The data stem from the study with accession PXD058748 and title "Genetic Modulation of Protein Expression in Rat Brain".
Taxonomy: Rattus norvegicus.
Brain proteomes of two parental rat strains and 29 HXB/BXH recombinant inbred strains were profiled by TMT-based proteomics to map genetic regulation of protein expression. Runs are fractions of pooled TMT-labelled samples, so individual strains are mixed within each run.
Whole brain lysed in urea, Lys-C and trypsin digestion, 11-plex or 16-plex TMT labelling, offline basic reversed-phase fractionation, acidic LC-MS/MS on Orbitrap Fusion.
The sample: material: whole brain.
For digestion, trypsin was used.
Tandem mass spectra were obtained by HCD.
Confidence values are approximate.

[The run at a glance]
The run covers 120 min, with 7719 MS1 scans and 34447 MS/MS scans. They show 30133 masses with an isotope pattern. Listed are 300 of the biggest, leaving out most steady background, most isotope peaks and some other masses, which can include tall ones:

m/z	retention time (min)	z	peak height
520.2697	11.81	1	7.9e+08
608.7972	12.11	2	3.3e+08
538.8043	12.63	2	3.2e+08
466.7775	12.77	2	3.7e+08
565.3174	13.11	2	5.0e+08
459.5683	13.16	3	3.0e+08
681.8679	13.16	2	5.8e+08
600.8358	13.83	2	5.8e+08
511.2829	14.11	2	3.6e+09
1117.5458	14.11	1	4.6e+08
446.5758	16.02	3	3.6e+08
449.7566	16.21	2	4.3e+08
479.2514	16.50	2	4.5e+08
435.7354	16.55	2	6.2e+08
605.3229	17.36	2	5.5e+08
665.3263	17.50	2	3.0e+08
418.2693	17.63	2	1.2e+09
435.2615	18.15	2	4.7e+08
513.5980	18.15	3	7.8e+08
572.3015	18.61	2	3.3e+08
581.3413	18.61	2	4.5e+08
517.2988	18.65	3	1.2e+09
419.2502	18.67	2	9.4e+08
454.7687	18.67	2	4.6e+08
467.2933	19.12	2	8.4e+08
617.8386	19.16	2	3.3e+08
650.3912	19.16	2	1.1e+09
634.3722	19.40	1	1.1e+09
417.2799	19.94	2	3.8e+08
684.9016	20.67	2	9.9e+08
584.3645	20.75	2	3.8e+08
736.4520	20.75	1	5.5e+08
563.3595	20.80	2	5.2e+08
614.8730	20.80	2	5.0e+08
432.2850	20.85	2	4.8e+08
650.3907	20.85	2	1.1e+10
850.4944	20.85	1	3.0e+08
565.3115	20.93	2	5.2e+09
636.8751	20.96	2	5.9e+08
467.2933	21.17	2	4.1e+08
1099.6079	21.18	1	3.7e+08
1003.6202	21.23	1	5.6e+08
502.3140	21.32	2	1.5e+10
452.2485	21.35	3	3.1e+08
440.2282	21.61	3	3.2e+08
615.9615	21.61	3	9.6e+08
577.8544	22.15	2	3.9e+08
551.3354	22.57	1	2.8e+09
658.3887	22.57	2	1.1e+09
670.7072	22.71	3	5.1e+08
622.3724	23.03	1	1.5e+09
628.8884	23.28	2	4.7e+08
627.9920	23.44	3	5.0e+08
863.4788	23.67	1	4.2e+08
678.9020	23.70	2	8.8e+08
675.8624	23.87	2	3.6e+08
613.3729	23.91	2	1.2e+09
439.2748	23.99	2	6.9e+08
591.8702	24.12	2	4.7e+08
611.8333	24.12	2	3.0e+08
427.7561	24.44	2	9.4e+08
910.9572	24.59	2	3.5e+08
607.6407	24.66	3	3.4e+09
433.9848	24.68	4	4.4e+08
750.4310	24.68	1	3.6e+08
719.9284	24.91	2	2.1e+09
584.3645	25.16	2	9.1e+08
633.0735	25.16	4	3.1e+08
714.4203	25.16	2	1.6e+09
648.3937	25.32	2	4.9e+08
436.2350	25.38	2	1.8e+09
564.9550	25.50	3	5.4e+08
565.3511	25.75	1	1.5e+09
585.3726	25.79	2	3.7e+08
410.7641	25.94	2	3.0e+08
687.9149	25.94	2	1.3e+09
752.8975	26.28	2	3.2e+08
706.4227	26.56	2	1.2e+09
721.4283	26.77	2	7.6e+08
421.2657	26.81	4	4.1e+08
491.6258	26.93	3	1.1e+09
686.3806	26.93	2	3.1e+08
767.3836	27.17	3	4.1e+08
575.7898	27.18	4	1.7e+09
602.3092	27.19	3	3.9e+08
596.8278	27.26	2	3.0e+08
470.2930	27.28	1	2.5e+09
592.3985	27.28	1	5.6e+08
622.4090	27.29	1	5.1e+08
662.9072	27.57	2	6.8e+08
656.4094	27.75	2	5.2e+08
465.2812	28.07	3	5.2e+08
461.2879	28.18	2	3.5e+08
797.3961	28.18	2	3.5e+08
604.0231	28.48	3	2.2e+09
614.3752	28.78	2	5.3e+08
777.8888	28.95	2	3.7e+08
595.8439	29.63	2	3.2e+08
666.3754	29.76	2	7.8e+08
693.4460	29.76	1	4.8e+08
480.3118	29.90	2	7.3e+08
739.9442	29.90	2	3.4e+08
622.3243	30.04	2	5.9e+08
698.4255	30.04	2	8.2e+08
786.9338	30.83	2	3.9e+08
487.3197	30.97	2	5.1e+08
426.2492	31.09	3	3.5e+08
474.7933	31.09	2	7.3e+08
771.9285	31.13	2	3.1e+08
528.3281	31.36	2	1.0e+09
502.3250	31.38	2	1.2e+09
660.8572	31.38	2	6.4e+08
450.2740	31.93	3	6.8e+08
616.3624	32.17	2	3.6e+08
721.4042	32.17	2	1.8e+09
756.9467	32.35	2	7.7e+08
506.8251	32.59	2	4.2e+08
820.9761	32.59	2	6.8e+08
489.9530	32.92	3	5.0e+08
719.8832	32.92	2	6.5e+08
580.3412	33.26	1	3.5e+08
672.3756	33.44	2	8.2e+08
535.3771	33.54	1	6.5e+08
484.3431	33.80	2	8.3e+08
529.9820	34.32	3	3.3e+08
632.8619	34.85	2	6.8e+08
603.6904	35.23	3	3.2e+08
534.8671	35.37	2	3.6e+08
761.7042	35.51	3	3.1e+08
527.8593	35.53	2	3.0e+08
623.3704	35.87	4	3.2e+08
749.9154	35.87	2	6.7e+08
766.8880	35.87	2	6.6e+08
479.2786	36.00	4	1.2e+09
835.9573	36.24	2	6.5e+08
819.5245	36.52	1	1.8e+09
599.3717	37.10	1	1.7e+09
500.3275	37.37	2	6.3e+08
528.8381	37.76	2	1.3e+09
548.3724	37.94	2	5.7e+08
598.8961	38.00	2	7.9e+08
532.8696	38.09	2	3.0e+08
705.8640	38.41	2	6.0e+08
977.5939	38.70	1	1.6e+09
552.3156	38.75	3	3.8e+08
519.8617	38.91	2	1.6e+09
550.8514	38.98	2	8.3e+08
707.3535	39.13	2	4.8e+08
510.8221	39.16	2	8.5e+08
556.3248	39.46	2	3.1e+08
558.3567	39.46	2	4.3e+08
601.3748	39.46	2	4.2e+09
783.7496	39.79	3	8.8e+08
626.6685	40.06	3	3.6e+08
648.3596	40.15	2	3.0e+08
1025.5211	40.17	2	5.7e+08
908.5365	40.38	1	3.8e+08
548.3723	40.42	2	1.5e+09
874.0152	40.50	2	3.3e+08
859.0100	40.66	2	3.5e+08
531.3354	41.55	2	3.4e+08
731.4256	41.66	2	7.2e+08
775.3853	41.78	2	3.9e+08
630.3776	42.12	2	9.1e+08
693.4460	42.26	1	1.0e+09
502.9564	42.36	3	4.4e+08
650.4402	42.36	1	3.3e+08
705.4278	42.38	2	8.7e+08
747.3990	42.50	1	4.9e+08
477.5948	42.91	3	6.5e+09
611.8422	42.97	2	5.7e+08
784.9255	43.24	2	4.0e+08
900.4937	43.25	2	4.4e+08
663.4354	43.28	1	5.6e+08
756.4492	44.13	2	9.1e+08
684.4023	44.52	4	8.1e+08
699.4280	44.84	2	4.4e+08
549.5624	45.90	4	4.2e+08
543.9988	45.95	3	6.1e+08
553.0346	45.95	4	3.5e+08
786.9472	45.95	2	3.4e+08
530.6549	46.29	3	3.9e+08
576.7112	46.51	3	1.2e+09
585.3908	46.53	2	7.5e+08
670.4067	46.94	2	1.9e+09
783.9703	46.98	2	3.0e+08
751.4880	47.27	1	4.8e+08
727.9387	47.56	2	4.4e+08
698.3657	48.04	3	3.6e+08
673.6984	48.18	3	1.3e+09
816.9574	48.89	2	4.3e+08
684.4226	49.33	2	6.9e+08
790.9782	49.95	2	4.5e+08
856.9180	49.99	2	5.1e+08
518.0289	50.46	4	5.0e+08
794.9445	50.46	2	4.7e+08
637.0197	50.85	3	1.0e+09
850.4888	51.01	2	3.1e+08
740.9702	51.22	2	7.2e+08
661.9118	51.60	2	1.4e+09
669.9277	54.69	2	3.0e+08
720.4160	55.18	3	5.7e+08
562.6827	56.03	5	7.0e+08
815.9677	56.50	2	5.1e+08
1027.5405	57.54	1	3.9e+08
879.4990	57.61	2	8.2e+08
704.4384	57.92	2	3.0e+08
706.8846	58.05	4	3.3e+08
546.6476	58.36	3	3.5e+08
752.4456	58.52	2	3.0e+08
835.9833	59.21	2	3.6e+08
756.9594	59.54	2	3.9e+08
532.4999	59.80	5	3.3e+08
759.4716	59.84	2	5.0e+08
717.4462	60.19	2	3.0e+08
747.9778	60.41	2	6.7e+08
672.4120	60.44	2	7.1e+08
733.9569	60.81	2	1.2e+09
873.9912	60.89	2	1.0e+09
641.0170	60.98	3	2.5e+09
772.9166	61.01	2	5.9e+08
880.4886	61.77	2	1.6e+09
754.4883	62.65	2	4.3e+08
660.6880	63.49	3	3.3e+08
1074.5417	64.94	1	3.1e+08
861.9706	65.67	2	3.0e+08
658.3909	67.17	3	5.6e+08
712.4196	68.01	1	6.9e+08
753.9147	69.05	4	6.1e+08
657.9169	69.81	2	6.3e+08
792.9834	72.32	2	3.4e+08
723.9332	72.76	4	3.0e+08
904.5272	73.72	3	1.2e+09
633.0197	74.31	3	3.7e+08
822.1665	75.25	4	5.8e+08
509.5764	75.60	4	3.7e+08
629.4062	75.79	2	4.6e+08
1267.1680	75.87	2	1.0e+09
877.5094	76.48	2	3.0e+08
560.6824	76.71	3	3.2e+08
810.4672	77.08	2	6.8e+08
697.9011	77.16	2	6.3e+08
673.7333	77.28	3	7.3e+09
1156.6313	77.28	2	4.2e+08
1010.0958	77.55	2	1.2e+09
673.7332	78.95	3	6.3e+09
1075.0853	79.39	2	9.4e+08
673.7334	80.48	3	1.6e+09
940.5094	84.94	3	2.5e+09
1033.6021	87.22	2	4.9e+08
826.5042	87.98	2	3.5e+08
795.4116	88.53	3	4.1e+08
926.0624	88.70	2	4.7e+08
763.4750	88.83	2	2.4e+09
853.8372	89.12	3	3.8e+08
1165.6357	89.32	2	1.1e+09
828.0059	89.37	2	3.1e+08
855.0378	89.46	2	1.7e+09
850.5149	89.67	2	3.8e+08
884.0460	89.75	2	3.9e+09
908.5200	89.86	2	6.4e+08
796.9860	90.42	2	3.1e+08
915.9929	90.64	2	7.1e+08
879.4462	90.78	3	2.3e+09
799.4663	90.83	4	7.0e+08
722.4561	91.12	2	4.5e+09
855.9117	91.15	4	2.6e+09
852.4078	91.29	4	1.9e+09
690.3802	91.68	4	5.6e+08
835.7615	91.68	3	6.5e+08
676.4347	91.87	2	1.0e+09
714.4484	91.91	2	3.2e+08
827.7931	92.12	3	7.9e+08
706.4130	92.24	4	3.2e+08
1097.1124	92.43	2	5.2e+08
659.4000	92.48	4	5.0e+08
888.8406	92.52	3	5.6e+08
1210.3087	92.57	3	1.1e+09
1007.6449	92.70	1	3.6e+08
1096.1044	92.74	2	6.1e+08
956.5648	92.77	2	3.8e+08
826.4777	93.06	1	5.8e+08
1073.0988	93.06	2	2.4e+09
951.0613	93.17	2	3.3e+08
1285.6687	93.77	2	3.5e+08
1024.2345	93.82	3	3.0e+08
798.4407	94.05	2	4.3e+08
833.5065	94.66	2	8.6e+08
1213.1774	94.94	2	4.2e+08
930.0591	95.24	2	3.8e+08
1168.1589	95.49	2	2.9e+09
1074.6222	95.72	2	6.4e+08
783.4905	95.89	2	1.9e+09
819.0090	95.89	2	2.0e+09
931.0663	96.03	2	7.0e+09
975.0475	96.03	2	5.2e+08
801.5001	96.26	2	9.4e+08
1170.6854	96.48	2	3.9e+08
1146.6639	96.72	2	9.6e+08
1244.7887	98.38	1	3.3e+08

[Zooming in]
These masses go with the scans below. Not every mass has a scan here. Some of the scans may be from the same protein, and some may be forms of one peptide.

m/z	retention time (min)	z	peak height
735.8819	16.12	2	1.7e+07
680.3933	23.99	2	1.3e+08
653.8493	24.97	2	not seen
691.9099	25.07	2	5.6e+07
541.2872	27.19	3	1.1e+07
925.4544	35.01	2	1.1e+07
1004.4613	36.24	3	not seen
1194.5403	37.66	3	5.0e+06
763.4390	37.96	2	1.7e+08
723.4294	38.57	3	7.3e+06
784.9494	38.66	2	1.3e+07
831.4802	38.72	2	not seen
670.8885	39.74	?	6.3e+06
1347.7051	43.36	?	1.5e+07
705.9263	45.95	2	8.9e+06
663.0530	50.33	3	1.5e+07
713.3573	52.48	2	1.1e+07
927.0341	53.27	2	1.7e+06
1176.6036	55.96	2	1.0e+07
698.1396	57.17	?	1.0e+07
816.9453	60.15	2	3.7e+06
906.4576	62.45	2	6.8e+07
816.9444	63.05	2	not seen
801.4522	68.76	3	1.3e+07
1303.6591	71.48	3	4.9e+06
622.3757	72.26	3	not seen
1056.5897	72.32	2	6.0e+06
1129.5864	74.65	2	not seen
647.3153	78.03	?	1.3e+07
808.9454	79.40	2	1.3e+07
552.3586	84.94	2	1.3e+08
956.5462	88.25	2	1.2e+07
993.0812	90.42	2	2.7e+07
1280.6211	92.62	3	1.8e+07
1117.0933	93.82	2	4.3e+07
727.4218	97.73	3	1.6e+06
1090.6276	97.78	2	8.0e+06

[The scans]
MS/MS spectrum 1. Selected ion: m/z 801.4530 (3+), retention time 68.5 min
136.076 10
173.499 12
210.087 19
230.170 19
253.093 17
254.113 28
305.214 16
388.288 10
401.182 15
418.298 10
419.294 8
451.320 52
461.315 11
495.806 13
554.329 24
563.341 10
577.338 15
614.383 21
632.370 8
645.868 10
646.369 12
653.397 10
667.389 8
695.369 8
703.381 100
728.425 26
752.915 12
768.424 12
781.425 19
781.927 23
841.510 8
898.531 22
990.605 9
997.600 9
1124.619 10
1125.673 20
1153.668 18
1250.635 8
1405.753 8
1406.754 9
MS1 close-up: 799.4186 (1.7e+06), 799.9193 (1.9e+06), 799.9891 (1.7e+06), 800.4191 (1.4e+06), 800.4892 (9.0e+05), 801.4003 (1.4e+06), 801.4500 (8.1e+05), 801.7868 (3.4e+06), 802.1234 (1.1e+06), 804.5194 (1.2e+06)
Sequence: (tmtpro)-RPAIFTYHDVGLNYK(tmtpro)
Confidence: 0.99
From: Protein NDRG2 (Ndrg2, Q8VBU2)
Annotated peaks: 136.076 [immonium Y], 253.093 [HD internal], 305.214 [tag ion], 451.320 [y1], 461.315 [b1], 495.806 [b6^2], 577.338 [b7^2], 614.383 [y2], 645.868 [b8^2], 646.369 [b8^2 13C], 703.381 [b9^2], 728.425 [y3], 752.915 [b10^2], 781.425 [b11^2], 781.927 [b11^2 13C], 841.510 [y4], 898.531 [y5], 990.605 [b6], 997.600 [y6], 1125.673 [a7], 1153.668 [b7], 1405.753 [b9], 1406.754 [b9 13C]

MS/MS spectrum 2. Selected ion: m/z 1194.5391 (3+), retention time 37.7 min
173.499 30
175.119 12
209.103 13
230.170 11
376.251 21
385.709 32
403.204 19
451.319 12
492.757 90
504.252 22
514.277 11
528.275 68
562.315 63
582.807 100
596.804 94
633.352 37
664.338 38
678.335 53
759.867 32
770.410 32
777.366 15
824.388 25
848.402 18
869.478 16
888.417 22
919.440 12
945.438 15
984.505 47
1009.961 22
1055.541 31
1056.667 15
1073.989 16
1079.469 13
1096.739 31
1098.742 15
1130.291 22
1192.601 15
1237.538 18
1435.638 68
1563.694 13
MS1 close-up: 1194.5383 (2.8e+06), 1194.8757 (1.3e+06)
Sequence: (tmtpro)-AADAHVDAHYYEQNEQPTGTC(cam)AAC(cam)ITGGNR
Confidence: 0.99
From: Adenosine kinase (Adk, Q64640)
Annotated peaks: 175.119 [y1], 209.103 [AH internal], 376.251 [b1], 385.709 [b5^2], 403.204 [y4], 492.757 [b7^2], 504.252 [y5], 528.275 [b8^2], 562.315 [b3], 596.804 [b9^2], 633.352 [b4], 678.335 [b10^2], 759.867 [b11^2], 770.410 [b5], 777.366 [y7], 824.388 [b12^2], 848.402 [y8], 869.478 [b6], 888.417 [b13^2], 919.440 [y9], 945.438 [b14^2], 984.505 [b7], 1009.961 [b15^2], 1055.541 [b8], 1073.989 [b16^2], 1079.469 [y10], 1192.601 [b9], 1237.538 [y12], 1435.638 [y14], 1563.694 [y15]

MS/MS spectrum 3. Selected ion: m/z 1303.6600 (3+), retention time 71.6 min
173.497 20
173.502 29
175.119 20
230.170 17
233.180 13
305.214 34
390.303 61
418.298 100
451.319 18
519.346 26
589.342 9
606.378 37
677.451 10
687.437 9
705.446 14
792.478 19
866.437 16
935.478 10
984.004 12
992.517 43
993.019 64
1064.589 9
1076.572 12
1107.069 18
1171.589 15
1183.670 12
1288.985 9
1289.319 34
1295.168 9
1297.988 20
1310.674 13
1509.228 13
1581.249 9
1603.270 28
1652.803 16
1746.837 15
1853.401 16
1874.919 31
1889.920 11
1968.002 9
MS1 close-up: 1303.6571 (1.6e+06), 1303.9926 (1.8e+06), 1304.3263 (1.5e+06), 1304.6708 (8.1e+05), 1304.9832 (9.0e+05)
Sequence: (tmtpro)-ITSVSTGNLC(cam)TEEQTPPPRPEAYPIPTQTYTR
Confidence: 0.90
From: Afadin (Afdn, O35889)
Annotated peaks: 175.119 [y1], 305.214 [tag ion], 390.303 [a1], 418.298 [b1], 519.346 [b2], 606.378 [b3], 677.451 [a4], 687.437 [b4-18], 705.446 [b4], 792.478 [b5], 866.437 [y7], 935.478 [y16-17^2], 984.004 [y17-17^2], 992.517 [y17^2], 993.019 [y17^2 13C], 1064.589 [b8], 1076.572 [y9], 1107.069 [y19^2], 1171.589 [y20^2], 1297.988 [p-17^3], 1310.674 [y11]

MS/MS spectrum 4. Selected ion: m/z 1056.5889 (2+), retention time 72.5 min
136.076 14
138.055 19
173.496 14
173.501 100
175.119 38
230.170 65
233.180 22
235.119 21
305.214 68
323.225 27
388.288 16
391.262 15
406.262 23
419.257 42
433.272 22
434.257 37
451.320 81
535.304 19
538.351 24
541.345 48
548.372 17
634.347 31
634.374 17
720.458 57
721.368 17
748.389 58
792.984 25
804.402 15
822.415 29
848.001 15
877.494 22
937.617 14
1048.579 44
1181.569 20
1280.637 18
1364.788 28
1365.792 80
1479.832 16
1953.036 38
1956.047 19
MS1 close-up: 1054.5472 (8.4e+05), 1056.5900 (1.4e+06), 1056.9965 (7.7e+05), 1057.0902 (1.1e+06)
Sequence: (tmtpro)-NSQNPNSEAVLLPVAVR
Confidence: 0.90
From: Integrin alpha-IIb (Itga2b, A0A8I6GGN2)
Annotated peaks: 175.119 [y1], 305.214 [tag ion], 391.262 [a1], 419.257 [b1], 541.345 [y5], 634.347 [b3], 634.374 [y12^2], 748.389 [b4], 937.617 [y9], 1364.788 [y13]

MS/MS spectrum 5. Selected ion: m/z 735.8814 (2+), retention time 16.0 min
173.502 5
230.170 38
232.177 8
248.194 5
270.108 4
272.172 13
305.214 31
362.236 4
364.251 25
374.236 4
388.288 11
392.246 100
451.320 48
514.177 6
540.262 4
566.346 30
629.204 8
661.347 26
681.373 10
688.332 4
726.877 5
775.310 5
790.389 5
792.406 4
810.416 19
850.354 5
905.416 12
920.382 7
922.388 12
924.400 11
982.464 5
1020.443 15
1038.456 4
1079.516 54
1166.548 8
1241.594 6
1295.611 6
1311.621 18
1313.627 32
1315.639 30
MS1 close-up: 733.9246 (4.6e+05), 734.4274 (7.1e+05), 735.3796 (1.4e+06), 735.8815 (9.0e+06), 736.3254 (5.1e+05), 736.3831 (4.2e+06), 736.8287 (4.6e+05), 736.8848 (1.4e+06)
Sequence: (tmtpro)-SPGDEDDK(tmtpro)
Confidence: 0.99
From: Hepatoma-derived growth factor-related protein 3 (Hdgfl3, Q923W4)
Annotated peaks: 270.108 [PGD internal], 305.214 [tag ion], 364.251 [a1], 392.246 [b1], 451.320 [y1], 514.177 [PGDED internal], 540.262 [y7^2], 566.346 [y2], 629.204 [PGDEDD internal], 661.347 [b4], 681.373 [y3], 726.877 [p-18^2], 790.389 [b5], 792.406 [y4-18], 810.416 [y4], 905.416 [b6], 982.464 [y6], 1020.443 [b7], 1079.516 [y7]

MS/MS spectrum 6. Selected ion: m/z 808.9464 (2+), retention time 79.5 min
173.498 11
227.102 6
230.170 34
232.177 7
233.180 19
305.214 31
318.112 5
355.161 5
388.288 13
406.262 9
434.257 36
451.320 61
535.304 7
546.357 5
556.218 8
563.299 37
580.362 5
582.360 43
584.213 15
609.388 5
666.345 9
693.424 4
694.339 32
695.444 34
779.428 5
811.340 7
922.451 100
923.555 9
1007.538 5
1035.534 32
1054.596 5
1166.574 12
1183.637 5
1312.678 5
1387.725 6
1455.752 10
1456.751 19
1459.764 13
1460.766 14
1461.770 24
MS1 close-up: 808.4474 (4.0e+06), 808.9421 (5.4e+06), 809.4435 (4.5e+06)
Sequence: (tmtpro)-EEMLDIMK(tmtpro)
Confidence: 0.99
From: A-type potassium channel modulatory protein KCNIP2 (Kcnip2, Q9JM59) (or a close relative)
Annotated peaks: 305.214 [tag ion], 406.262 [a1], 434.257 [b1], 451.320 [y1], 535.304 [a2], 563.299 [b2], 582.360 [y2], 666.345 [a3], 694.339 [b3], 695.444 [y3], 922.451 [b5], 923.555 [y5], 1007.538 [a6], 1035.534 [b6], 1054.596 [y6], 1166.574 [b7], 1183.637 [y7]

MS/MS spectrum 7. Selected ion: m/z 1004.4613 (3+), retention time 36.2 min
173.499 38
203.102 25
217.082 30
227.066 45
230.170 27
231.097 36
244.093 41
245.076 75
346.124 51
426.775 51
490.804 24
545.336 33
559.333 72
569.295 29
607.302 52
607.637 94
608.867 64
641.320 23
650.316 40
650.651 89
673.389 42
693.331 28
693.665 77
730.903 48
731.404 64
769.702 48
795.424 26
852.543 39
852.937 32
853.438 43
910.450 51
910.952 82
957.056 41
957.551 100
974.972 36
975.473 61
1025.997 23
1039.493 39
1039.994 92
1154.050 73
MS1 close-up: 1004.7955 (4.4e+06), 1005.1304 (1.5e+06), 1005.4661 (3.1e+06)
Sequence: (tmtpro)-K(tmtpro)DQHVEDEDDEELDVTEDEN
Confidence: 0.99
From: CBY1 interacting BAR domain containing 1 (Cibar1, D3ZP87)
Annotated peaks: 244.093 [y2-18], 245.076 [y2-17], 346.124 [TED internal], 426.775 [b2^2], 490.804 [b3^2], 559.333 [b4^2], 608.867 [b5^2], 673.389 [b6^2], 730.903 [b7^2], 731.404 [b7^2 13C], 795.424 [b8^2], 852.543 [b2], 852.937 [b9^2], 853.438 [b9^2 13C], 910.450 [b10^2], 910.952 [b10^2 13C], 974.972 [b11^2], 975.473 [b11^2 13C], 1039.493 [b12^2], 1039.994 [b12^2 13C]

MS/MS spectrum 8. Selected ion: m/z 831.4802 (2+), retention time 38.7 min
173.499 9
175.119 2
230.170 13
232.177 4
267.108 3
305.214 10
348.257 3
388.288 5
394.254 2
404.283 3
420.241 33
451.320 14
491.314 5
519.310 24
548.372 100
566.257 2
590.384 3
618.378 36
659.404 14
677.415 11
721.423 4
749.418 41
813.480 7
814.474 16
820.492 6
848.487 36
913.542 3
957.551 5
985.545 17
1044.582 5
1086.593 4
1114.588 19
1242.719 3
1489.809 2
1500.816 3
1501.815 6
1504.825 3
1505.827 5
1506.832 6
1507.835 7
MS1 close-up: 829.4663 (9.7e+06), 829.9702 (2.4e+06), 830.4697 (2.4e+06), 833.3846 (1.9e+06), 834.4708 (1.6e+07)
Sequence: (tmtpro)-DVVMVHEPK(tmtpro)
Confidence: 0.99
From: Kinesin-like protein KIF2A (Kif2a, Q9WV63)
Annotated peaks: 267.108 [HE internal], 305.214 [tag ion], 420.241 [b1], 451.320 [y1], 491.314 [a2], 519.310 [b2], 548.372 [y2], 590.384 [a3], 618.378 [b3], 659.404 [y3-18], 677.415 [y3], 721.423 [a4], 749.418 [b4], 814.474 [y4], 820.492 [a5], 848.487 [b5], 913.542 [y5], 957.551 [a6], 985.545 [b6], 1044.582 [y6], 1086.593 [a7], 1114.588 [b7], 1242.719 [y8]

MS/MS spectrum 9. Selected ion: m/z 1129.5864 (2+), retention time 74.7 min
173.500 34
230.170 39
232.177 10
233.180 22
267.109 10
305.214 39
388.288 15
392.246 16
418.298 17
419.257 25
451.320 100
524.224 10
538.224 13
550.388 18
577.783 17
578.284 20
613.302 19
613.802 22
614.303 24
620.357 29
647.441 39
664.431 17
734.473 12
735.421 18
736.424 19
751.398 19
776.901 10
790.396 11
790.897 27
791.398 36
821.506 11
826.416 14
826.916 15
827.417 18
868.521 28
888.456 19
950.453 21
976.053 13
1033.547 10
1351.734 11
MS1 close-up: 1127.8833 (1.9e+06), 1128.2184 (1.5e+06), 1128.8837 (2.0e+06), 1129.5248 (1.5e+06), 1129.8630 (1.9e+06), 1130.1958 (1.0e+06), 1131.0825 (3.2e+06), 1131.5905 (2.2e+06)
Sequence: (tmtpro)-NWTEDMEGGISSPVK(tmtpro)
Confidence: 0.99
From: Nuclear factor 1 (Nfic, A0A8I5Y8C6)
Annotated peaks: 305.214 [tag ion], 419.257 [b1], 451.320 [y1], 550.388 [y2], 647.441 [y3], 734.473 [y4], 776.901 [y12^2], 821.506 [y5], 827.417 [y13^2], 950.453 [b5]

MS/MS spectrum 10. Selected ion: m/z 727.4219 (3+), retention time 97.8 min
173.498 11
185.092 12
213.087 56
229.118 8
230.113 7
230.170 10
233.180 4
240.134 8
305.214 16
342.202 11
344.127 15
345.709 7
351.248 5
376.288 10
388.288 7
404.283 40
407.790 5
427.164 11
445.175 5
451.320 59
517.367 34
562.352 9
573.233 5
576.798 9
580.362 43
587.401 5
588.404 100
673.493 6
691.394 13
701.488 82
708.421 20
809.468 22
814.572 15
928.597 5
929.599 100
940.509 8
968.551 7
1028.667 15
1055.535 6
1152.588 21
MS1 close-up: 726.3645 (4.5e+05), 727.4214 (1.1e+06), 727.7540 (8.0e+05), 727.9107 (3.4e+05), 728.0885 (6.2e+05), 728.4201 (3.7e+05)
Sequence: (tmtpro)-VLALLDVPDMTQEK(tmtpro)
Confidence: 0.99
From: Golgi-resident adenosine 3',5'-bisphosphate 3'-phosphatase (Bpnt2, D4AD37)
Annotated peaks: 185.092 [PD-28 internal], 213.087 [PD internal], 229.118 [LD internal], 230.113 [TQ internal], 305.214 [tag ion], 342.202 [LLD internal], 344.127 [PDM internal], 345.709 [y3-18^2], 376.288 [a1], 404.283 [b1], 445.175 [PDMT internal], 451.320 [y1], 517.367 [b2], 562.352 [y2-18], 573.233 [PDMTQ internal], 576.798 [y7^2], 580.362 [y2], 588.404 [b3], 673.493 [a4], 691.394 [y3-17], 701.488 [b4], 708.421 [y3], 809.468 [y4], 814.572 [b5], 929.599 [b6], 940.509 [y5], 1028.667 [b7], 1055.535 [y6], 1152.588 [y7]

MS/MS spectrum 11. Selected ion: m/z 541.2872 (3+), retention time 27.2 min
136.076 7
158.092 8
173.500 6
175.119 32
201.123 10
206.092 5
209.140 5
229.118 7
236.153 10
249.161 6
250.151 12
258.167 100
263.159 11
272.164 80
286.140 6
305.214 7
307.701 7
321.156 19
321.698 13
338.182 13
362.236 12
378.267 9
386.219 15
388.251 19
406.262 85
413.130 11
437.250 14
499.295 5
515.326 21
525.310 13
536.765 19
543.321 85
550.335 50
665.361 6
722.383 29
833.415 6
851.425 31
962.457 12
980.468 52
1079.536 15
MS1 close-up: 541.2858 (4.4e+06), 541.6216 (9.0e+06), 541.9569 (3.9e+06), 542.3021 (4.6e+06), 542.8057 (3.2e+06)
Sequence: (tmtpro)-THVEEGDIVYR
Confidence: 0.99
From: Volume-regulated anion channel subunit LRRC8A (Lrrc8a, Q4V8I7)
Annotated peaks: 136.076 [immonium Y], 158.092 [y1-17], 175.119 [y1], 201.123 [VE-28 internal], 229.118 [VE internal], 263.159 [b2-18^2], 272.164 [b2^2], 286.140 [GDI internal], 305.214 [tag ion], 321.156 [y2-17], 321.698 [b3^2], 338.182 [y2], 378.267 [a1], 386.219 [b4^2], 406.262 [b1], 437.250 [y3], 515.326 [a2], 525.310 [b2-18], 536.765 [b7^2], 543.321 [b2], 550.335 [y4], 665.361 [y5], 722.383 [y6], 833.415 [y7-18], 851.425 [y7], 962.457 [y8-18], 980.468 [y8], 1079.536 [y9]

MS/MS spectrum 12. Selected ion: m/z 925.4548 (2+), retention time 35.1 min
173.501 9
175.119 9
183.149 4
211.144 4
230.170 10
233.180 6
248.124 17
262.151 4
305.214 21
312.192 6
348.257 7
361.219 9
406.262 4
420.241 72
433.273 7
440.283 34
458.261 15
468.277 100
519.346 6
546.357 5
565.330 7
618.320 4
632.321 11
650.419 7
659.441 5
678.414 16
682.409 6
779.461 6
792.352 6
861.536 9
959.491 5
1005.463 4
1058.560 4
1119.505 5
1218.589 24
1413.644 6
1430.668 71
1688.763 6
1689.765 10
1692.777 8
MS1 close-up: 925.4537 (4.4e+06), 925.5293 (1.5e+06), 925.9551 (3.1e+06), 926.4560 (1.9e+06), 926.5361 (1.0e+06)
Sequence: (tmtpro)-DPDC(cam)VNNLQEVSR
Confidence: 0.99
From: Carboxypeptidase (Ctsa, A6JXC2)
Annotated peaks: 175.119 [y1], 262.151 [y2], 305.214 [tag ion], 361.219 [y3], 420.241 [b1], 618.320 [y5], 632.321 [b3], 792.352 [b4], 959.491 [y8], 1005.463 [b6], 1058.560 [y9], 1119.505 [b7], 1218.589 [y10], 1413.644 [y12-17], 1430.668 [y12]

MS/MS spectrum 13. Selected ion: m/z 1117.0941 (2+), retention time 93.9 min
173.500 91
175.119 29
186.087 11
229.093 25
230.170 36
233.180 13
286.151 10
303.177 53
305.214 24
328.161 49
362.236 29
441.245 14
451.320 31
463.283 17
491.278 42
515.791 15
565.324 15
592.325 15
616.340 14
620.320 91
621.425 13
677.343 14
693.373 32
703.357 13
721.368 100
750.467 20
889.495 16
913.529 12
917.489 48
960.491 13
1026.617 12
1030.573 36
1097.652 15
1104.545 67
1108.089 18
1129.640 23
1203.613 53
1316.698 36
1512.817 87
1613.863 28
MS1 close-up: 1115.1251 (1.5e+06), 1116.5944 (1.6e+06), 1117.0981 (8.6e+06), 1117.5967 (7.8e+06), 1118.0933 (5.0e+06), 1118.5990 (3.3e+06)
Sequence: (tmtpro)-GEETPVIVGSALC(cam)ALEQR
Confidence: 0.99
From: Elongation factor Tu, mitochondrial (Tufm, P85834)
Annotated peaks: 175.119 [y1], 286.151 [y2-17], 303.177 [y2], 305.214 [tag ion], 362.236 [b1], 463.283 [a2], 491.278 [b2], 592.325 [a3], 616.340 [y5], 620.320 [b3], 693.373 [a4], 703.357 [b4-18], 721.368 [b4], 889.495 [a6], 917.489 [b6], 960.491 [y8], 1030.573 [b7], 1104.545 [y10], 1108.089 [p-18^2], 1129.640 [b8], 1203.613 [y11], 1316.698 [y12], 1512.817 [y14], 1613.863 [y15]

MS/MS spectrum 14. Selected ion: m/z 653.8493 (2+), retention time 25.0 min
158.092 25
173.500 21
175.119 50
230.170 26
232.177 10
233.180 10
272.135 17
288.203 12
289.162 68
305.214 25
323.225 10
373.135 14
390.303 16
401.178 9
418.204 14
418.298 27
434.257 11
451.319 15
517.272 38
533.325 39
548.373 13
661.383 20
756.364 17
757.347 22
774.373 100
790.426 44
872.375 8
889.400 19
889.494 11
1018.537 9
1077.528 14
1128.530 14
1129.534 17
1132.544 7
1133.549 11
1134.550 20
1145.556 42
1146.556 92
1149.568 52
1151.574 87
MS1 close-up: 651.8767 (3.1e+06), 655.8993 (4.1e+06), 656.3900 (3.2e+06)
Sequence: (tmtpro)-LDQEVEGGR
Confidence: 0.99
From: Dedicator of cytokinesis 5 (Dock5, A0A8I5ZK89)
Annotated peaks: 158.092 [y1-17], 175.119 [y1], 272.135 [y3-17], 289.162 [y3], 305.214 [tag ion], 373.135 [DQE internal], 390.303 [a1], 401.178 [y4-17], 418.204 [y4], 418.298 [b1], 517.272 [y5], 533.325 [b2], 661.383 [b3], 756.364 [y7-18], 757.347 [y7-17], 774.373 [y7], 790.426 [b4], 872.375 [y8-17], 889.400 [y8], 889.494 [b5], 1018.537 [b6]

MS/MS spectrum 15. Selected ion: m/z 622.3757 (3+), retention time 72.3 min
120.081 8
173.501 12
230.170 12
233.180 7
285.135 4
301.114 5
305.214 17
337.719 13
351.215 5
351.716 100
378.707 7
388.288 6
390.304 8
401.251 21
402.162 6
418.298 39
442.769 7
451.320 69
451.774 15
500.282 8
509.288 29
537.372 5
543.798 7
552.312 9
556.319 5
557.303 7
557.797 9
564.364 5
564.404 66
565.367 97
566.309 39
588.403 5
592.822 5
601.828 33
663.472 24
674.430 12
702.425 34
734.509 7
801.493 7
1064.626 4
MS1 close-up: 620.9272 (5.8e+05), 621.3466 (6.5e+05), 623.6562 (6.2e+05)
Sequence: (tmtpro)-IFHVTDNAVIK(tmtpro)
Confidence: 0.99
From: Large ribosomal subunit protein uL3m (Mrpl3, P18665)
Annotated peaks: 120.081 [immonium F], 285.135 [FH internal], 301.114 [DNA internal], 305.214 [tag ion], 351.716 [b3^2], 390.304 [a1], 401.251 [b4^2], 402.162 [TDNA internal], 418.298 [b1], 442.769 [b5-18^2], 451.320 [y1], 451.774 [b5^2], 500.282 [b6-18^2], 509.288 [b6^2], 537.372 [a2], 557.303 [b7-18^2], 557.797 [b7-17^2], 564.404 [y2], 565.367 [b2], 566.309 [b7^2], 592.822 [b8-18^2], 601.828 [b8^2], 663.472 [y3], 674.430 [a3], 702.425 [b3], 734.509 [y4], 801.493 [b4], 1064.626 [y7]

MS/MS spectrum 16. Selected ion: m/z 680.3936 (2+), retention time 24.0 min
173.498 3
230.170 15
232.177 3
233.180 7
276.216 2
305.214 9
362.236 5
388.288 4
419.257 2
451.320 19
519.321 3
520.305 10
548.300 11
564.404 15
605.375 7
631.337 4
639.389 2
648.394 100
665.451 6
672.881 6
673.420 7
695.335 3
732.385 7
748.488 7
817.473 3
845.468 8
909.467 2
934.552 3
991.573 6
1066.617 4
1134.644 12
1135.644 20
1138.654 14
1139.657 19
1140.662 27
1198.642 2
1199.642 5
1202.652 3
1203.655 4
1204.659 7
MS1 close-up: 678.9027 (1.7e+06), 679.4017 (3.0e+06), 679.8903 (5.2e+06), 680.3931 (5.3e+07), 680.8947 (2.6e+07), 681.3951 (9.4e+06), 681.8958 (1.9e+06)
Sequence: (tmtpro)-GGEM(ox)TLK(tmtpro)
Confidence: 0.99
From: Protein NDRG2 (Ndrg2, Q8VBU2)
Annotated peaks: 305.214 [tag ion], 362.236 [b1], 419.257 [b2], 451.320 [y1], 520.305 [a3], 548.300 [b3], 564.404 [y2], 631.337 [b4-64], 648.394 [p-64^2], 665.451 [y3], 695.335 [b4], 732.385 [b5-64], 748.488 [y4-64], 845.468 [b6-64], 909.467 [b6], 934.552 [y6-64]

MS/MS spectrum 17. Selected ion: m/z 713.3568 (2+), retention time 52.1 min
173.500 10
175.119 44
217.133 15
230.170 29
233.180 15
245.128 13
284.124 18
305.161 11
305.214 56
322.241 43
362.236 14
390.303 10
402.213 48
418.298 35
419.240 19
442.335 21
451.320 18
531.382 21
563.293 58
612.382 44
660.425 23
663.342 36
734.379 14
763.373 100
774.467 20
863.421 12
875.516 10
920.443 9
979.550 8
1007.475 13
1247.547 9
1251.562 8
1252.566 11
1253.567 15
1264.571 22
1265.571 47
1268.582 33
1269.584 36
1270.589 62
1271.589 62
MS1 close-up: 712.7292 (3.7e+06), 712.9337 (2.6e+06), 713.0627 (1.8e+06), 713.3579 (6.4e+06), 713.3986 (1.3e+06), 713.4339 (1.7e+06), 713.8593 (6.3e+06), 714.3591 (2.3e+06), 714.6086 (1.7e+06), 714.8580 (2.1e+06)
Sequence: (tmtpro)-GWDAEGSPFR
Confidence: 0.99
From: NudC domain containing 3 (Nudcd3, A0A8I6A4I4)
Annotated peaks: 175.119 [y1], 305.161 [y2-17], 305.214 [tag ion], 362.236 [b1], 402.213 [y3-17], 419.240 [y3], 563.293 [y5], 663.342 [b3], 734.379 [b4], 763.373 [y7], 863.421 [b5], 920.443 [b6], 1007.475 [b7]

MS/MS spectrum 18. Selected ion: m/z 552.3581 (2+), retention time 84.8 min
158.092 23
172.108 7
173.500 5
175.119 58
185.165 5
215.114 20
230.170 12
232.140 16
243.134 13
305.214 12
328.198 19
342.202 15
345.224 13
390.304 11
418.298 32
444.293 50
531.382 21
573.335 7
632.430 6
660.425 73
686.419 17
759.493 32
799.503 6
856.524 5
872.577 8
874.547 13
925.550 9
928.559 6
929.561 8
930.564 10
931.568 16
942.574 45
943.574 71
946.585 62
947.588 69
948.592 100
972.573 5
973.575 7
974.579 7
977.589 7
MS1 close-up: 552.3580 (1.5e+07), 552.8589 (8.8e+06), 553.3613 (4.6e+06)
Sequence: (tmtpro)-LLEVIGR
Confidence: 0.50
Other possibilities: (tmtpro)-LLEVLGR - 0.50
Mass alone cannot separate the I and L versions.
From: Hydroxyacylglutathione hydrolase, mitochondrial (Hagh, O35952)
Annotated peaks, taking the likeliest candidate: 158.092 [y1-17], 175.119 [y1], 215.114 [y2-17], 232.140 [y2], 243.134 [LE internal], 305.214 [tag ion], 328.198 [y3-17], 342.202 [LEV internal], 345.224 [y3], 390.304 [a1], 418.298 [b1], 444.293 [y4], 531.382 [b2], 573.335 [y5], 632.430 [a3], 660.425 [b3], 686.419 [y6], 759.493 [b4], 872.577 [b5]

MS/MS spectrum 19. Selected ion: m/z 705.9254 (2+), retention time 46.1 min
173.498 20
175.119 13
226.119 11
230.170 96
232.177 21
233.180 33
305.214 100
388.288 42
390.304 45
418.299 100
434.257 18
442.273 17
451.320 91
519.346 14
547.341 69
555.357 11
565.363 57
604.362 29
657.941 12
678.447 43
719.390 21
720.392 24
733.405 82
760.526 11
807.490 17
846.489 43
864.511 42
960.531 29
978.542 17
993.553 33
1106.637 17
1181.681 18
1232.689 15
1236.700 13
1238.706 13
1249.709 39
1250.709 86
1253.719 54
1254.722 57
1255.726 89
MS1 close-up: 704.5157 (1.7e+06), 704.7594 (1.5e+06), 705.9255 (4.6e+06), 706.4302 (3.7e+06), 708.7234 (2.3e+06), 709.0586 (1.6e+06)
Sequence: (tmtpro)-LEGELNK(tmtpro)
Confidence: 0.99
From: Spliceosome associated factor 3, U4/U6 recycling protein (Sart3, D3ZAS8)
Annotated peaks: 305.214 [tag ion], 390.304 [a1], 418.299 [b1], 451.320 [y1], 519.346 [a2], 547.341 [b2], 565.363 [y2], 604.362 [b3], 678.447 [y3], 733.405 [b4], 807.490 [y4], 846.489 [b5], 864.511 [y5], 960.531 [b6], 993.553 [y6]

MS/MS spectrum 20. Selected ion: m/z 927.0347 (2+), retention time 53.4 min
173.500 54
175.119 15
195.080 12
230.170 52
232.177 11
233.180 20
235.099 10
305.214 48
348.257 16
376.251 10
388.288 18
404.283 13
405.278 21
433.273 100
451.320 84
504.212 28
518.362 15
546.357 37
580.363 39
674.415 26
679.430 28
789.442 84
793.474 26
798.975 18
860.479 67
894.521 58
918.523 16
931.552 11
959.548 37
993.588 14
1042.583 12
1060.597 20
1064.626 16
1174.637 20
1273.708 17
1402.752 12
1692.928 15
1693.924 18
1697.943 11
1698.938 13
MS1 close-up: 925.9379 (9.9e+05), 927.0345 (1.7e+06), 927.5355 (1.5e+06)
Sequence: (tmtpro)-QLQDAVTNVEK(tmtpro)
Confidence: 0.99
From: CBY1 interacting BAR domain containing 1 (Cibar1, D3ZP87)
Annotated peaks: 305.214 [tag ion], 405.278 [a1], 433.273 [b1], 451.320 [y1], 518.362 [a2], 546.357 [b2], 580.363 [y2], 674.415 [b3], 679.430 [y3], 789.442 [b4], 793.474 [y4], 860.479 [b5], 894.521 [y5], 918.523 [p-17^2], 931.552 [a6], 959.548 [b6], 993.588 [y6], 1042.583 [b7-18], 1060.597 [b7], 1064.626 [y7], 1174.637 [b8], 1273.708 [b9], 1402.752 [b10]

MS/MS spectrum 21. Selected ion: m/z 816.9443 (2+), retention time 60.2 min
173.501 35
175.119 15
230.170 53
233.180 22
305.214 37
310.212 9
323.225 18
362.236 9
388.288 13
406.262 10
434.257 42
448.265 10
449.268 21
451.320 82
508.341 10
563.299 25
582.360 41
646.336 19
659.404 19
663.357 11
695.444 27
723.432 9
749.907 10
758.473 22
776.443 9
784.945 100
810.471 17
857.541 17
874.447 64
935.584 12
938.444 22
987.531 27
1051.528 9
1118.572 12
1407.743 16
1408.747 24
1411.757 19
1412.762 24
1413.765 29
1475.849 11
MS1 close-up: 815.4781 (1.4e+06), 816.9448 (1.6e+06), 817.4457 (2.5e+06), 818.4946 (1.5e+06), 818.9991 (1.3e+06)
Relative to scan 6, this peptide measures about 16.00 Da heavier. Recurring here: that scan's b1, b2, y1, y2 and y3. Shifted by that mass: scan 6's b5 to 938.444, b6 to 1051.528.
Sequence: (tmtpro)-EEM(ox)LDIMK(tmtpro)
Confidence: 0.99
From: A-type potassium channel modulatory protein KCNIP2 (Kcnip2, Q9JM59) (or a close relative)
Annotated peaks: 305.214 [tag ion], 406.262 [a1], 434.257 [b1], 451.320 [y1], 563.299 [b2], 582.360 [y2], 646.336 [b3-64], 695.444 [y3], 784.945 [p-64^2], 810.471 [y4], 874.447 [b5-64], 938.444 [b5], 987.531 [b6-64], 1051.528 [b6], 1118.572 [b7-64]

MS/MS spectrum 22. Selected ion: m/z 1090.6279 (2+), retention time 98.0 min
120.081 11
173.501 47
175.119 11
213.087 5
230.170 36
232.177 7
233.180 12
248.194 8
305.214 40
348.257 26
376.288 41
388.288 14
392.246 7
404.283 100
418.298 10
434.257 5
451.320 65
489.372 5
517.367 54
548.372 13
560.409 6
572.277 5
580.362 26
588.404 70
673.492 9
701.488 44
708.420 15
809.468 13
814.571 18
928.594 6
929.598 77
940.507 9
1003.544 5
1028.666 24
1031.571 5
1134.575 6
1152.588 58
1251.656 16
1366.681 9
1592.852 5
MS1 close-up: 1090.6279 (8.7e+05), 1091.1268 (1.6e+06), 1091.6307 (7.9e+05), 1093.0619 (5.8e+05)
Same neutral mass as scan 10, at another charge and at about the same time. The peaks in common include that scan's b6, b7, y1, y2, y3, y4, y5 and y7.
Sequence: (tmtpro)-VLALLDVPDMTQEK(tmtpro)
Confidence: 0.99
From: Golgi-resident adenosine 3',5'-bisphosphate 3'-phosphatase (Bpnt2, D4AD37)
Annotated peaks: 213.087 [PD internal], 305.214 [tag ion], 376.288 [a1], 404.283 [b1], 451.320 [y1], 489.372 [a2], 517.367 [b2], 560.409 [a3], 580.362 [y2], 588.404 [b3], 673.492 [a4], 701.488 [b4], 708.420 [y3], 809.468 [y4], 814.571 [b5], 929.598 [b6], 940.507 [y5], 1028.666 [b7], 1134.575 [y7-18], 1152.588 [y7], 1251.656 [y8], 1366.681 [y9], 1592.852 [y11]

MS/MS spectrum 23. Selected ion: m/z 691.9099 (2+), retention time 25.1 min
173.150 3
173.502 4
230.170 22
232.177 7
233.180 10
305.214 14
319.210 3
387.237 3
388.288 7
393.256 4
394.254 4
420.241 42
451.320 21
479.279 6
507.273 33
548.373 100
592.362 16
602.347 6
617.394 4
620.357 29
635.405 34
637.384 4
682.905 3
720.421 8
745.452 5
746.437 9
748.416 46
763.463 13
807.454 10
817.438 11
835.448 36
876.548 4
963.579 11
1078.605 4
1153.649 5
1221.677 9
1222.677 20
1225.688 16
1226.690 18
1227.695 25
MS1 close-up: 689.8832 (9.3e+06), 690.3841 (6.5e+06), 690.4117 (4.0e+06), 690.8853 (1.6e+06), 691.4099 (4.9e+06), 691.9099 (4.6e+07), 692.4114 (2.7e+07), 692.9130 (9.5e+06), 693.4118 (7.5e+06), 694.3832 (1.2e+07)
Sequence: (tmtpro)-DSIQSPK(tmtpro)
Confidence: 0.99
From: Rab11 family-interacting protein 5 (Rab11fip5, A0A0G2K1W1)
Annotated peaks: 305.214 [tag ion], 420.241 [b1], 451.320 [y1], 479.279 [a2], 507.273 [b2], 548.373 [y2], 592.362 [a3], 602.347 [b3-18], 617.394 [y3-18], 620.357 [b3], 635.405 [y3], 682.905 [p-18^2], 720.421 [a4], 745.452 [y4-18], 746.437 [y4-17], 748.416 [b4], 763.463 [y4], 807.454 [a5], 817.438 [b5-18], 835.448 [b5], 876.548 [y5], 963.579 [y6]

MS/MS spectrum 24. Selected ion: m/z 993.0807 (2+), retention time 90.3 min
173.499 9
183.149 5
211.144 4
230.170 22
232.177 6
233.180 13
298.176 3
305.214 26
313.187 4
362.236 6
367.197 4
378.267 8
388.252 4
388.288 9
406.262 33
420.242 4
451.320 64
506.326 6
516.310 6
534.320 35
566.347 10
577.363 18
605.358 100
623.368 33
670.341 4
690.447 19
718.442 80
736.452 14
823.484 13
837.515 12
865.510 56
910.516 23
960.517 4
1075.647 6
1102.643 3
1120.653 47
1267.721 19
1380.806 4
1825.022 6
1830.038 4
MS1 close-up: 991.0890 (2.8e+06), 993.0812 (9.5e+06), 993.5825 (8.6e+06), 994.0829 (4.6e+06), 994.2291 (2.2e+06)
Sequence: (tmtpro)-TQAIFPISSLGDK(tmtpro)
Confidence: 0.99
From: Protein 4.2 (Epb42, A6HPL9)
Annotated peaks: 183.149 [PI-28 internal], 211.144 [PI internal], 298.176 [PIS internal], 305.214 [tag ion], 313.187 [QAI internal], 378.267 [a1], 406.262 [b1], 451.320 [y1], 506.326 [a2], 516.310 [b2-18], 534.320 [b2], 566.347 [y2], 577.363 [a3], 605.358 [b3], 623.368 [y3], 690.447 [a4], 718.442 [b4], 736.452 [y4], 823.484 [y5], 837.515 [a5], 865.510 [b5], 910.516 [y6], 1075.647 [b7], 1102.643 [y8-18], 1120.653 [y8], 1267.721 [y9], 1380.806 [y10]

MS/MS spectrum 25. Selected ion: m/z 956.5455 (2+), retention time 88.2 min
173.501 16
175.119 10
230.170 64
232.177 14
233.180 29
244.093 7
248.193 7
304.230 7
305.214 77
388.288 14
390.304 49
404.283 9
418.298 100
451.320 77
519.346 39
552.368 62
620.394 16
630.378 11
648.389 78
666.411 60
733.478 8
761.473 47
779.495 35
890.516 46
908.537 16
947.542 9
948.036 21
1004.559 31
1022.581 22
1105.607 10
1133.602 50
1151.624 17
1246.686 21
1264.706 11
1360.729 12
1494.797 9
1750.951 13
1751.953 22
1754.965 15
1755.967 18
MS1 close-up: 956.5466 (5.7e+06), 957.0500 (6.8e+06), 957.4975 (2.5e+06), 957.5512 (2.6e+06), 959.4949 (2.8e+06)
Sequence: (tmtpro)-LTELENELNTK(tmtpro)
Confidence: 0.99
From: Afadin (Afdn, O35889)
Annotated peaks: 244.093 [EN internal], 305.214 [tag ion], 390.304 [a1], 418.298 [b1], 451.320 [y1], 519.346 [b2], 552.368 [y2], 620.394 [a3], 630.378 [b3-18], 648.389 [b3], 666.411 [y3], 733.478 [a4], 761.473 [b4], 779.495 [y4], 890.516 [b5], 908.537 [y5], 947.542 [p-18^2], 948.036 [p-17^2], 1004.559 [b6], 1022.581 [y6], 1105.607 [a7], 1133.602 [b7], 1151.624 [y7], 1246.686 [b8], 1264.706 [y8], 1360.729 [b9], 1494.797 [y10]

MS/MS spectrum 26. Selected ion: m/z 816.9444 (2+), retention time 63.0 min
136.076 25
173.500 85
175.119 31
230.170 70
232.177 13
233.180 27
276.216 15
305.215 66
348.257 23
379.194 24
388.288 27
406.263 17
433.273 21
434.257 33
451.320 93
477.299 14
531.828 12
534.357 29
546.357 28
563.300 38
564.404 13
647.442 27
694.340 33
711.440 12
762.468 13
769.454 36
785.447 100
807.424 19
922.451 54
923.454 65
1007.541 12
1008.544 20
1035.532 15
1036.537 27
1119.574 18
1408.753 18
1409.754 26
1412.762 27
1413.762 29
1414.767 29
Same precursor as scan 21, but 3 min later. A modification may sit on another residue here, which would move the fragments between the two sites. Recurring here: scan 21's b1, b2 and y1.
Sequence: (tmtpro)-EEMLDIM(ox)K(tmtpro)
Confidence: 0.99
From: A-type potassium channel modulatory protein KCNIP2 (Kcnip2, Q9JM59) (or a close relative)
Annotated peaks: 305.215 [tag ion], 406.263 [a1], 434.257 [b1], 451.320 [y1], 534.357 [y2-64], 563.300 [b2], 647.442 [y3-64], 694.340 [b3], 711.440 [y3], 762.468 [y4-64], 807.424 [b4], 922.451 [b5], 1007.541 [a6], 1035.532 [b6]

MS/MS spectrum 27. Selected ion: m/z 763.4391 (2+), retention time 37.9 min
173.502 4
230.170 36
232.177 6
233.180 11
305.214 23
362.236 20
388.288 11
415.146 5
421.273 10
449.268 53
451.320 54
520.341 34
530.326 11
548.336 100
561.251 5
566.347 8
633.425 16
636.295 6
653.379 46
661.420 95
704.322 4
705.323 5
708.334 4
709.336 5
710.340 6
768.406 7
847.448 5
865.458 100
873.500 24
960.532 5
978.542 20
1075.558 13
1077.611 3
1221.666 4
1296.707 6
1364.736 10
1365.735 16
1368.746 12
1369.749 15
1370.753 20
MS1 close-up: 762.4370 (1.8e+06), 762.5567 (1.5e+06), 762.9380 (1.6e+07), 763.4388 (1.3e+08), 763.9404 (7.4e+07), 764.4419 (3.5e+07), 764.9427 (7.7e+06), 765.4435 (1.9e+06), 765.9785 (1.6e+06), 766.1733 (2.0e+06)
Sequence: (tmtpro)-GSVLPDSDK(tmtpro)
Confidence: 0.99
From: Sterol carrier protein 2 (Scp2, P11915)
Annotated peaks: 305.214 [tag ion], 362.236 [b1], 415.146 [PDSD internal], 421.273 [a2], 449.268 [b2], 451.320 [y1], 520.341 [a3], 530.326 [b3-18], 548.336 [b3], 566.347 [y2], 633.425 [a4], 653.379 [y3], 661.420 [b4], 768.406 [y4], 847.448 [y5-18], 865.458 [y5], 873.500 [b6], 960.532 [b7], 978.542 [y6], 1075.558 [b8], 1077.611 [y7]

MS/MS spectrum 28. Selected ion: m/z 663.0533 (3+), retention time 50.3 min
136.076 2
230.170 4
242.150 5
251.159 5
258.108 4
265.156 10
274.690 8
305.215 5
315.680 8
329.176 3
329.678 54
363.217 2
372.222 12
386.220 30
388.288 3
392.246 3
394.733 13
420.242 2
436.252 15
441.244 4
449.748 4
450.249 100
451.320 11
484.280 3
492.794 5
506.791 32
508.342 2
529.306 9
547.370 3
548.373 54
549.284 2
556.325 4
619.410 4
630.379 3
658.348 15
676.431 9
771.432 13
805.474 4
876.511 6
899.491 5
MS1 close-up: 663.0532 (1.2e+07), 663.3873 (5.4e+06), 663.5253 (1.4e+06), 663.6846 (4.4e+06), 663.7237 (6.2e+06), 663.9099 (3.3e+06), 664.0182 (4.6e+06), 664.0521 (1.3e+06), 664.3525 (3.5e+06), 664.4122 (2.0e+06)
Sequence: (tmtpro)-SHEIQLVAEGAPK(tmtpro)
Confidence: 0.99
From: Neural cell adhesion molecule L1 (L1cam, Q05695)
Annotated peaks: 242.150 [IQ internal], 258.108 [AEG internal], 265.156 [b2^2], 274.690 [y2^2], 305.215 [tag ion], 329.678 [b3^2], 386.220 [b4^2], 392.246 [b1], 441.244 [b5-18^2], 450.249 [b5^2], 451.320 [y1], 484.280 [EIQL internal], 506.791 [b6^2], 529.306 [b2], 548.373 [y2], 556.325 [b7^2], 619.410 [y3], 658.348 [b3], 676.431 [y4], 771.432 [b4], 805.474 [y5], 876.511 [y6], 899.491 [b5]

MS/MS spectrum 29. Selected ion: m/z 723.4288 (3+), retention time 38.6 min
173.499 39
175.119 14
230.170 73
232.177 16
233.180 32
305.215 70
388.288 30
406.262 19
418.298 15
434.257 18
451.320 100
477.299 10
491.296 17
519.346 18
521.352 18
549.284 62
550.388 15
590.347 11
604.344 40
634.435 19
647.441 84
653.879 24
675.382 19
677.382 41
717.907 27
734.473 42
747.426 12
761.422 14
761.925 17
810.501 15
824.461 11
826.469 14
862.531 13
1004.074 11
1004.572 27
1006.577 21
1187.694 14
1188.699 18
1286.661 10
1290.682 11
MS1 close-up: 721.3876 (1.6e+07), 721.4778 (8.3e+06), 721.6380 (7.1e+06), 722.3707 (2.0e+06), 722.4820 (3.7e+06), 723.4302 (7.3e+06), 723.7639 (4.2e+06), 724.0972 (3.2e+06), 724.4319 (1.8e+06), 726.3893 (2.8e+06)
Sequence: (tmtpro)-EDK(tmtpro)PEVQSPVK(tmtpro)
Confidence: 0.99
From: (E3-independent) E2 ubiquitin-conjugating enzyme (Ube2o, A0A8I6A0W6)
Annotated peaks: 305.215 [tag ion], 406.262 [a1], 434.257 [b1], 451.320 [y1], 491.296 [b3^2], 549.284 [b2], 550.388 [y2], 604.344 [b5^2], 647.441 [y3], 653.879 [b6^2], 717.907 [b7^2], 734.473 [y4], 761.422 [b8^2], 761.925 [b8^2 13C], 810.501 [y9^2], 862.531 [y5], 1187.694 [y8], 1188.699 [y8 13C]

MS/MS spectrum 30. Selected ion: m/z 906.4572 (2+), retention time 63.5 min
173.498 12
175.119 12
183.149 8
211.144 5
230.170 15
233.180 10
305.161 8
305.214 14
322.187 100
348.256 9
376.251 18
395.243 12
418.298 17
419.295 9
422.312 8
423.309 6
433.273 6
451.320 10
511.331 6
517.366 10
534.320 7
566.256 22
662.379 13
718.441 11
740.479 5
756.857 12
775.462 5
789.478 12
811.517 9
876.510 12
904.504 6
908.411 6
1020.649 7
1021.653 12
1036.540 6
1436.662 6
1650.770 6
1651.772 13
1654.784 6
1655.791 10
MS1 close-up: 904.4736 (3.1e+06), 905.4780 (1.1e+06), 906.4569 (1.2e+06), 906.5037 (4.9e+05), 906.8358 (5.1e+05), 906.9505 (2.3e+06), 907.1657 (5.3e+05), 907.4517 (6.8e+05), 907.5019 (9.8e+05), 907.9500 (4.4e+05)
Sequence: (tmtpro)-AGTQIENIDEDFR
Confidence: 0.99
From: Alpha-actinin-4 (Actn4, Q9QXQ0)
Annotated peaks: 175.119 [y1], 305.161 [y2-17], 305.214 [tag ion], 322.187 [y2], 348.256 [a1], 376.251 [b1], 433.273 [b2], 534.320 [b3], 566.256 [y4], 662.379 [b4], 775.462 [b5], 876.510 [a6], 904.504 [b6], 908.411 [y7], 1436.662 [y12]

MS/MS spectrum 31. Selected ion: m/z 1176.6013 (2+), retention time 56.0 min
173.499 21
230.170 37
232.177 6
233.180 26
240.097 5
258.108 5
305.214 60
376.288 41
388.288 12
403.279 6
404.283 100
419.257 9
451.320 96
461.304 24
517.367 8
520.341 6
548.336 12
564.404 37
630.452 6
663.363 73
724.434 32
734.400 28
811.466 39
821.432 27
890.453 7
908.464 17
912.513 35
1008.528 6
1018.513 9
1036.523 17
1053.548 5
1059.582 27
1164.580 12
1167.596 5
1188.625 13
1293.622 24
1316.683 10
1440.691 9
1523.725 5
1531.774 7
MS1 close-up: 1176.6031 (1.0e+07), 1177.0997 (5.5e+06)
Sequence: (tmtpro)-VGSDASSQQEFTSC(cam)LK(tmtpro)
Confidence: 0.99
From: Peroxisomal biogenesis factor 19 (Pex19, Q9QYU1)
Annotated peaks: 240.097 [QE-18 internal], 258.108 [QE internal], 305.214 [tag ion], 376.288 [a1], 404.283 [b1], 451.320 [y1], 461.304 [b2], 520.341 [a3], 548.336 [b3], 564.404 [y2], 663.363 [b4], 724.434 [y3], 734.400 [b5], 811.466 [y4], 821.432 [b6], 890.453 [b7-18], 908.464 [b7], 912.513 [y5], 1008.528 [a8], 1018.513 [b8-18], 1036.523 [b8], 1059.582 [y6], 1164.580 [b9], 1167.596 [p-18^2], 1188.625 [y7], 1293.622 [b10], 1316.683 [y8], 1440.691 [b11], 1523.725 [b12-18], 1531.774 [y10]

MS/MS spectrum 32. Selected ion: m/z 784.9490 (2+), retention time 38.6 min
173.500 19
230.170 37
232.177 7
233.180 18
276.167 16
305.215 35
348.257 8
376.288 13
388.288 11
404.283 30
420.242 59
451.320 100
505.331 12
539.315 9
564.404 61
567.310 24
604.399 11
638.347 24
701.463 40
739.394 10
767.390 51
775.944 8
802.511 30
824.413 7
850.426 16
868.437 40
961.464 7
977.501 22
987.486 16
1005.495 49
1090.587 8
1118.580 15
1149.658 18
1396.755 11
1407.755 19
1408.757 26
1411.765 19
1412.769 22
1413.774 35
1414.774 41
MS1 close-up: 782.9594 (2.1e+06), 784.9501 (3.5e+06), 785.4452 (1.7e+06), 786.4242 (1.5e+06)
Sequence: (tmtpro)-DFAETHIK(tmtpro)
Confidence: 0.99
From: Leucine-rich PPR motif-containing protein, mitochondrial (Lrpprc, Q5SGE0)
Annotated peaks: 305.215 [tag ion], 420.242 [b1], 451.320 [y1], 539.315 [a2], 564.404 [y2], 567.310 [b2], 638.347 [b3], 701.463 [y3], 739.394 [a4], 767.390 [b4], 775.944 [p-18^2], 802.511 [y4], 850.426 [b5-18], 868.437 [b5], 977.501 [a6], 987.486 [b6-18], 1005.495 [b6], 1090.587 [a7], 1118.580 [b7], 1149.658 [y7]

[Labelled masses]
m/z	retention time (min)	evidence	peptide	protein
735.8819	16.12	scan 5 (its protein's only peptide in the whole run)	(tmtpro)-SPGDEDDK(tmtpro)	Hdgfl3 (rests on one peptide)
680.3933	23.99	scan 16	(tmtpro)-GGEM(ox)TLK(tmtpro)	Ndrg2
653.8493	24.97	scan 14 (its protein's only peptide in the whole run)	(tmtpro)-LDQEVEGGR	Dock5 (rests on one peptide)
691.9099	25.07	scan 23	(tmtpro)-DSIQSPK(tmtpro)	Rab11fip5
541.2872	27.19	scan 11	(tmtpro)-THVEEGDIVYR	Lrrc8a
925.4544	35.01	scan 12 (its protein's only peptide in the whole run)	(tmtpro)-DPDC(cam)VNNLQEVSR	Ctsa (rests on one peptide)
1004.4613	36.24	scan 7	(tmtpro)-K(tmtpro)DQHVEDEDDEELDVTEDEN	Cibar1
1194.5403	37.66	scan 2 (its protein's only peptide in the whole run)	(tmtpro)-AADAHVDAHYYEQNEQPTGTC(cam)AAC(cam)ITGGNR	Adk (rests on one peptide)
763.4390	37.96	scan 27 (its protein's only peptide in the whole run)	(tmtpro)-GSVLPDSDK(tmtpro)	Scp2 (rests on one peptide)
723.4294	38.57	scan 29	(tmtpro)-EDK(tmtpro)PEVQSPVK(tmtpro)	Ube2o
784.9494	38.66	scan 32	(tmtpro)-DFAETHIK(tmtpro)	Lrpprc
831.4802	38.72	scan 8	(tmtpro)-DVVMVHEPK(tmtpro)	Kif2a
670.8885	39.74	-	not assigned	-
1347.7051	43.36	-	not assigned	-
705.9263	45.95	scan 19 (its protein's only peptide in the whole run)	(tmtpro)-LEGELNK(tmtpro)	Sart3 (rests on one peptide)
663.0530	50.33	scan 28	(tmtpro)-SHEIQLVAEGAPK(tmtpro)	L1cam
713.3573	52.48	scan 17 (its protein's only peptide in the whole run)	(tmtpro)-GWDAEGSPFR	Nudcd3 (rests on one peptide)
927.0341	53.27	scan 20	(tmtpro)-QLQDAVTNVEK(tmtpro)	Cibar1
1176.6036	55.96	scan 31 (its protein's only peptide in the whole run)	(tmtpro)-VGSDASSQQEFTSC(cam)LK(tmtpro)	Pex19 (rests on one peptide)
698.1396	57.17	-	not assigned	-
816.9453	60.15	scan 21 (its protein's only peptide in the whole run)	(tmtpro)-EEM(ox)LDIMK(tmtpro)	Kcnip2 (or a close relative) (rests on one peptide)
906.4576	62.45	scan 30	(tmtpro)-AGTQIENIDEDFR	Actn4
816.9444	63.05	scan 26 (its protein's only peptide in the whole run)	(tmtpro)-EEMLDIM(ox)K(tmtpro)	Kcnip2 (or a close relative) (rests on one peptide)
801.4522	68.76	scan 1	(tmtpro)-RPAIFTYHDVGLNYK(tmtpro)	Ndrg2
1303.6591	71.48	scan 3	(tmtpro)-ITSVSTGNLC(cam)TEEQTPPPRPEAYPIPTQTYTR	Afdn
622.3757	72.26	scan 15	(tmtpro)-IFHVTDNAVIK(tmtpro)	Mrpl3
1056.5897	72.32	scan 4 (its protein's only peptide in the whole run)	(tmtpro)-NSQNPNSEAVLLPVAVR	Itga2b (rests on one peptide)
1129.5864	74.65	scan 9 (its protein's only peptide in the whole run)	(tmtpro)-NWTEDMEGGISSPVK(tmtpro)	Nfic (rests on one peptide)
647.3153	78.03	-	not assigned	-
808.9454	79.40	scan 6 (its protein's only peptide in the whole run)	(tmtpro)-EEMLDIMK(tmtpro)	Kcnip2 (or a close relative) (rests on one peptide)
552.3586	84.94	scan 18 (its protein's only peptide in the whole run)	(tmtpro)-LLEVIGR (I or L uncertain)	Hagh (rests on one peptide)
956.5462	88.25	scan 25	(tmtpro)-LTELENELNTK(tmtpro)	Afdn
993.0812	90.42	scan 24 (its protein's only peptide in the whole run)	(tmtpro)-TQAIFPISSLGDK(tmtpro)	Epb42 (rests on one peptide)
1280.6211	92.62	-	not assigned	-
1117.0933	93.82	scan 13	(tmtpro)-GEETPVIVGSALC(cam)ALEQR	Tufm
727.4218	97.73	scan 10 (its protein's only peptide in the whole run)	(tmtpro)-VLALLDVPDMTQEK(tmtpro)	Bpnt2 (rests on one peptide)
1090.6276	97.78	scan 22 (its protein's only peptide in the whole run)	(tmtpro)-VLALLDVPDMTQEK(tmtpro)	Bpnt2 (rests on one peptide)

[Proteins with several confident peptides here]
- Scans 1 and 16: 2 peptides of Protein NDRG2 (Ndrg2, Q8VBU2). These scans cover residues 62-76 and 248-254 of its 371 residues.
- Scans 3 and 25: 2 peptides of Afadin (Afdn, O35889). These scans cover residues 1204-1235 and 1819-1829 of its 1829 residues.
- Scans 7 and 20: 2 peptides of CBY1 interacting BAR domain containing 1 (Cibar1, D3ZP87). These scans cover residues 84-94 and 363-382 of its 382 residues.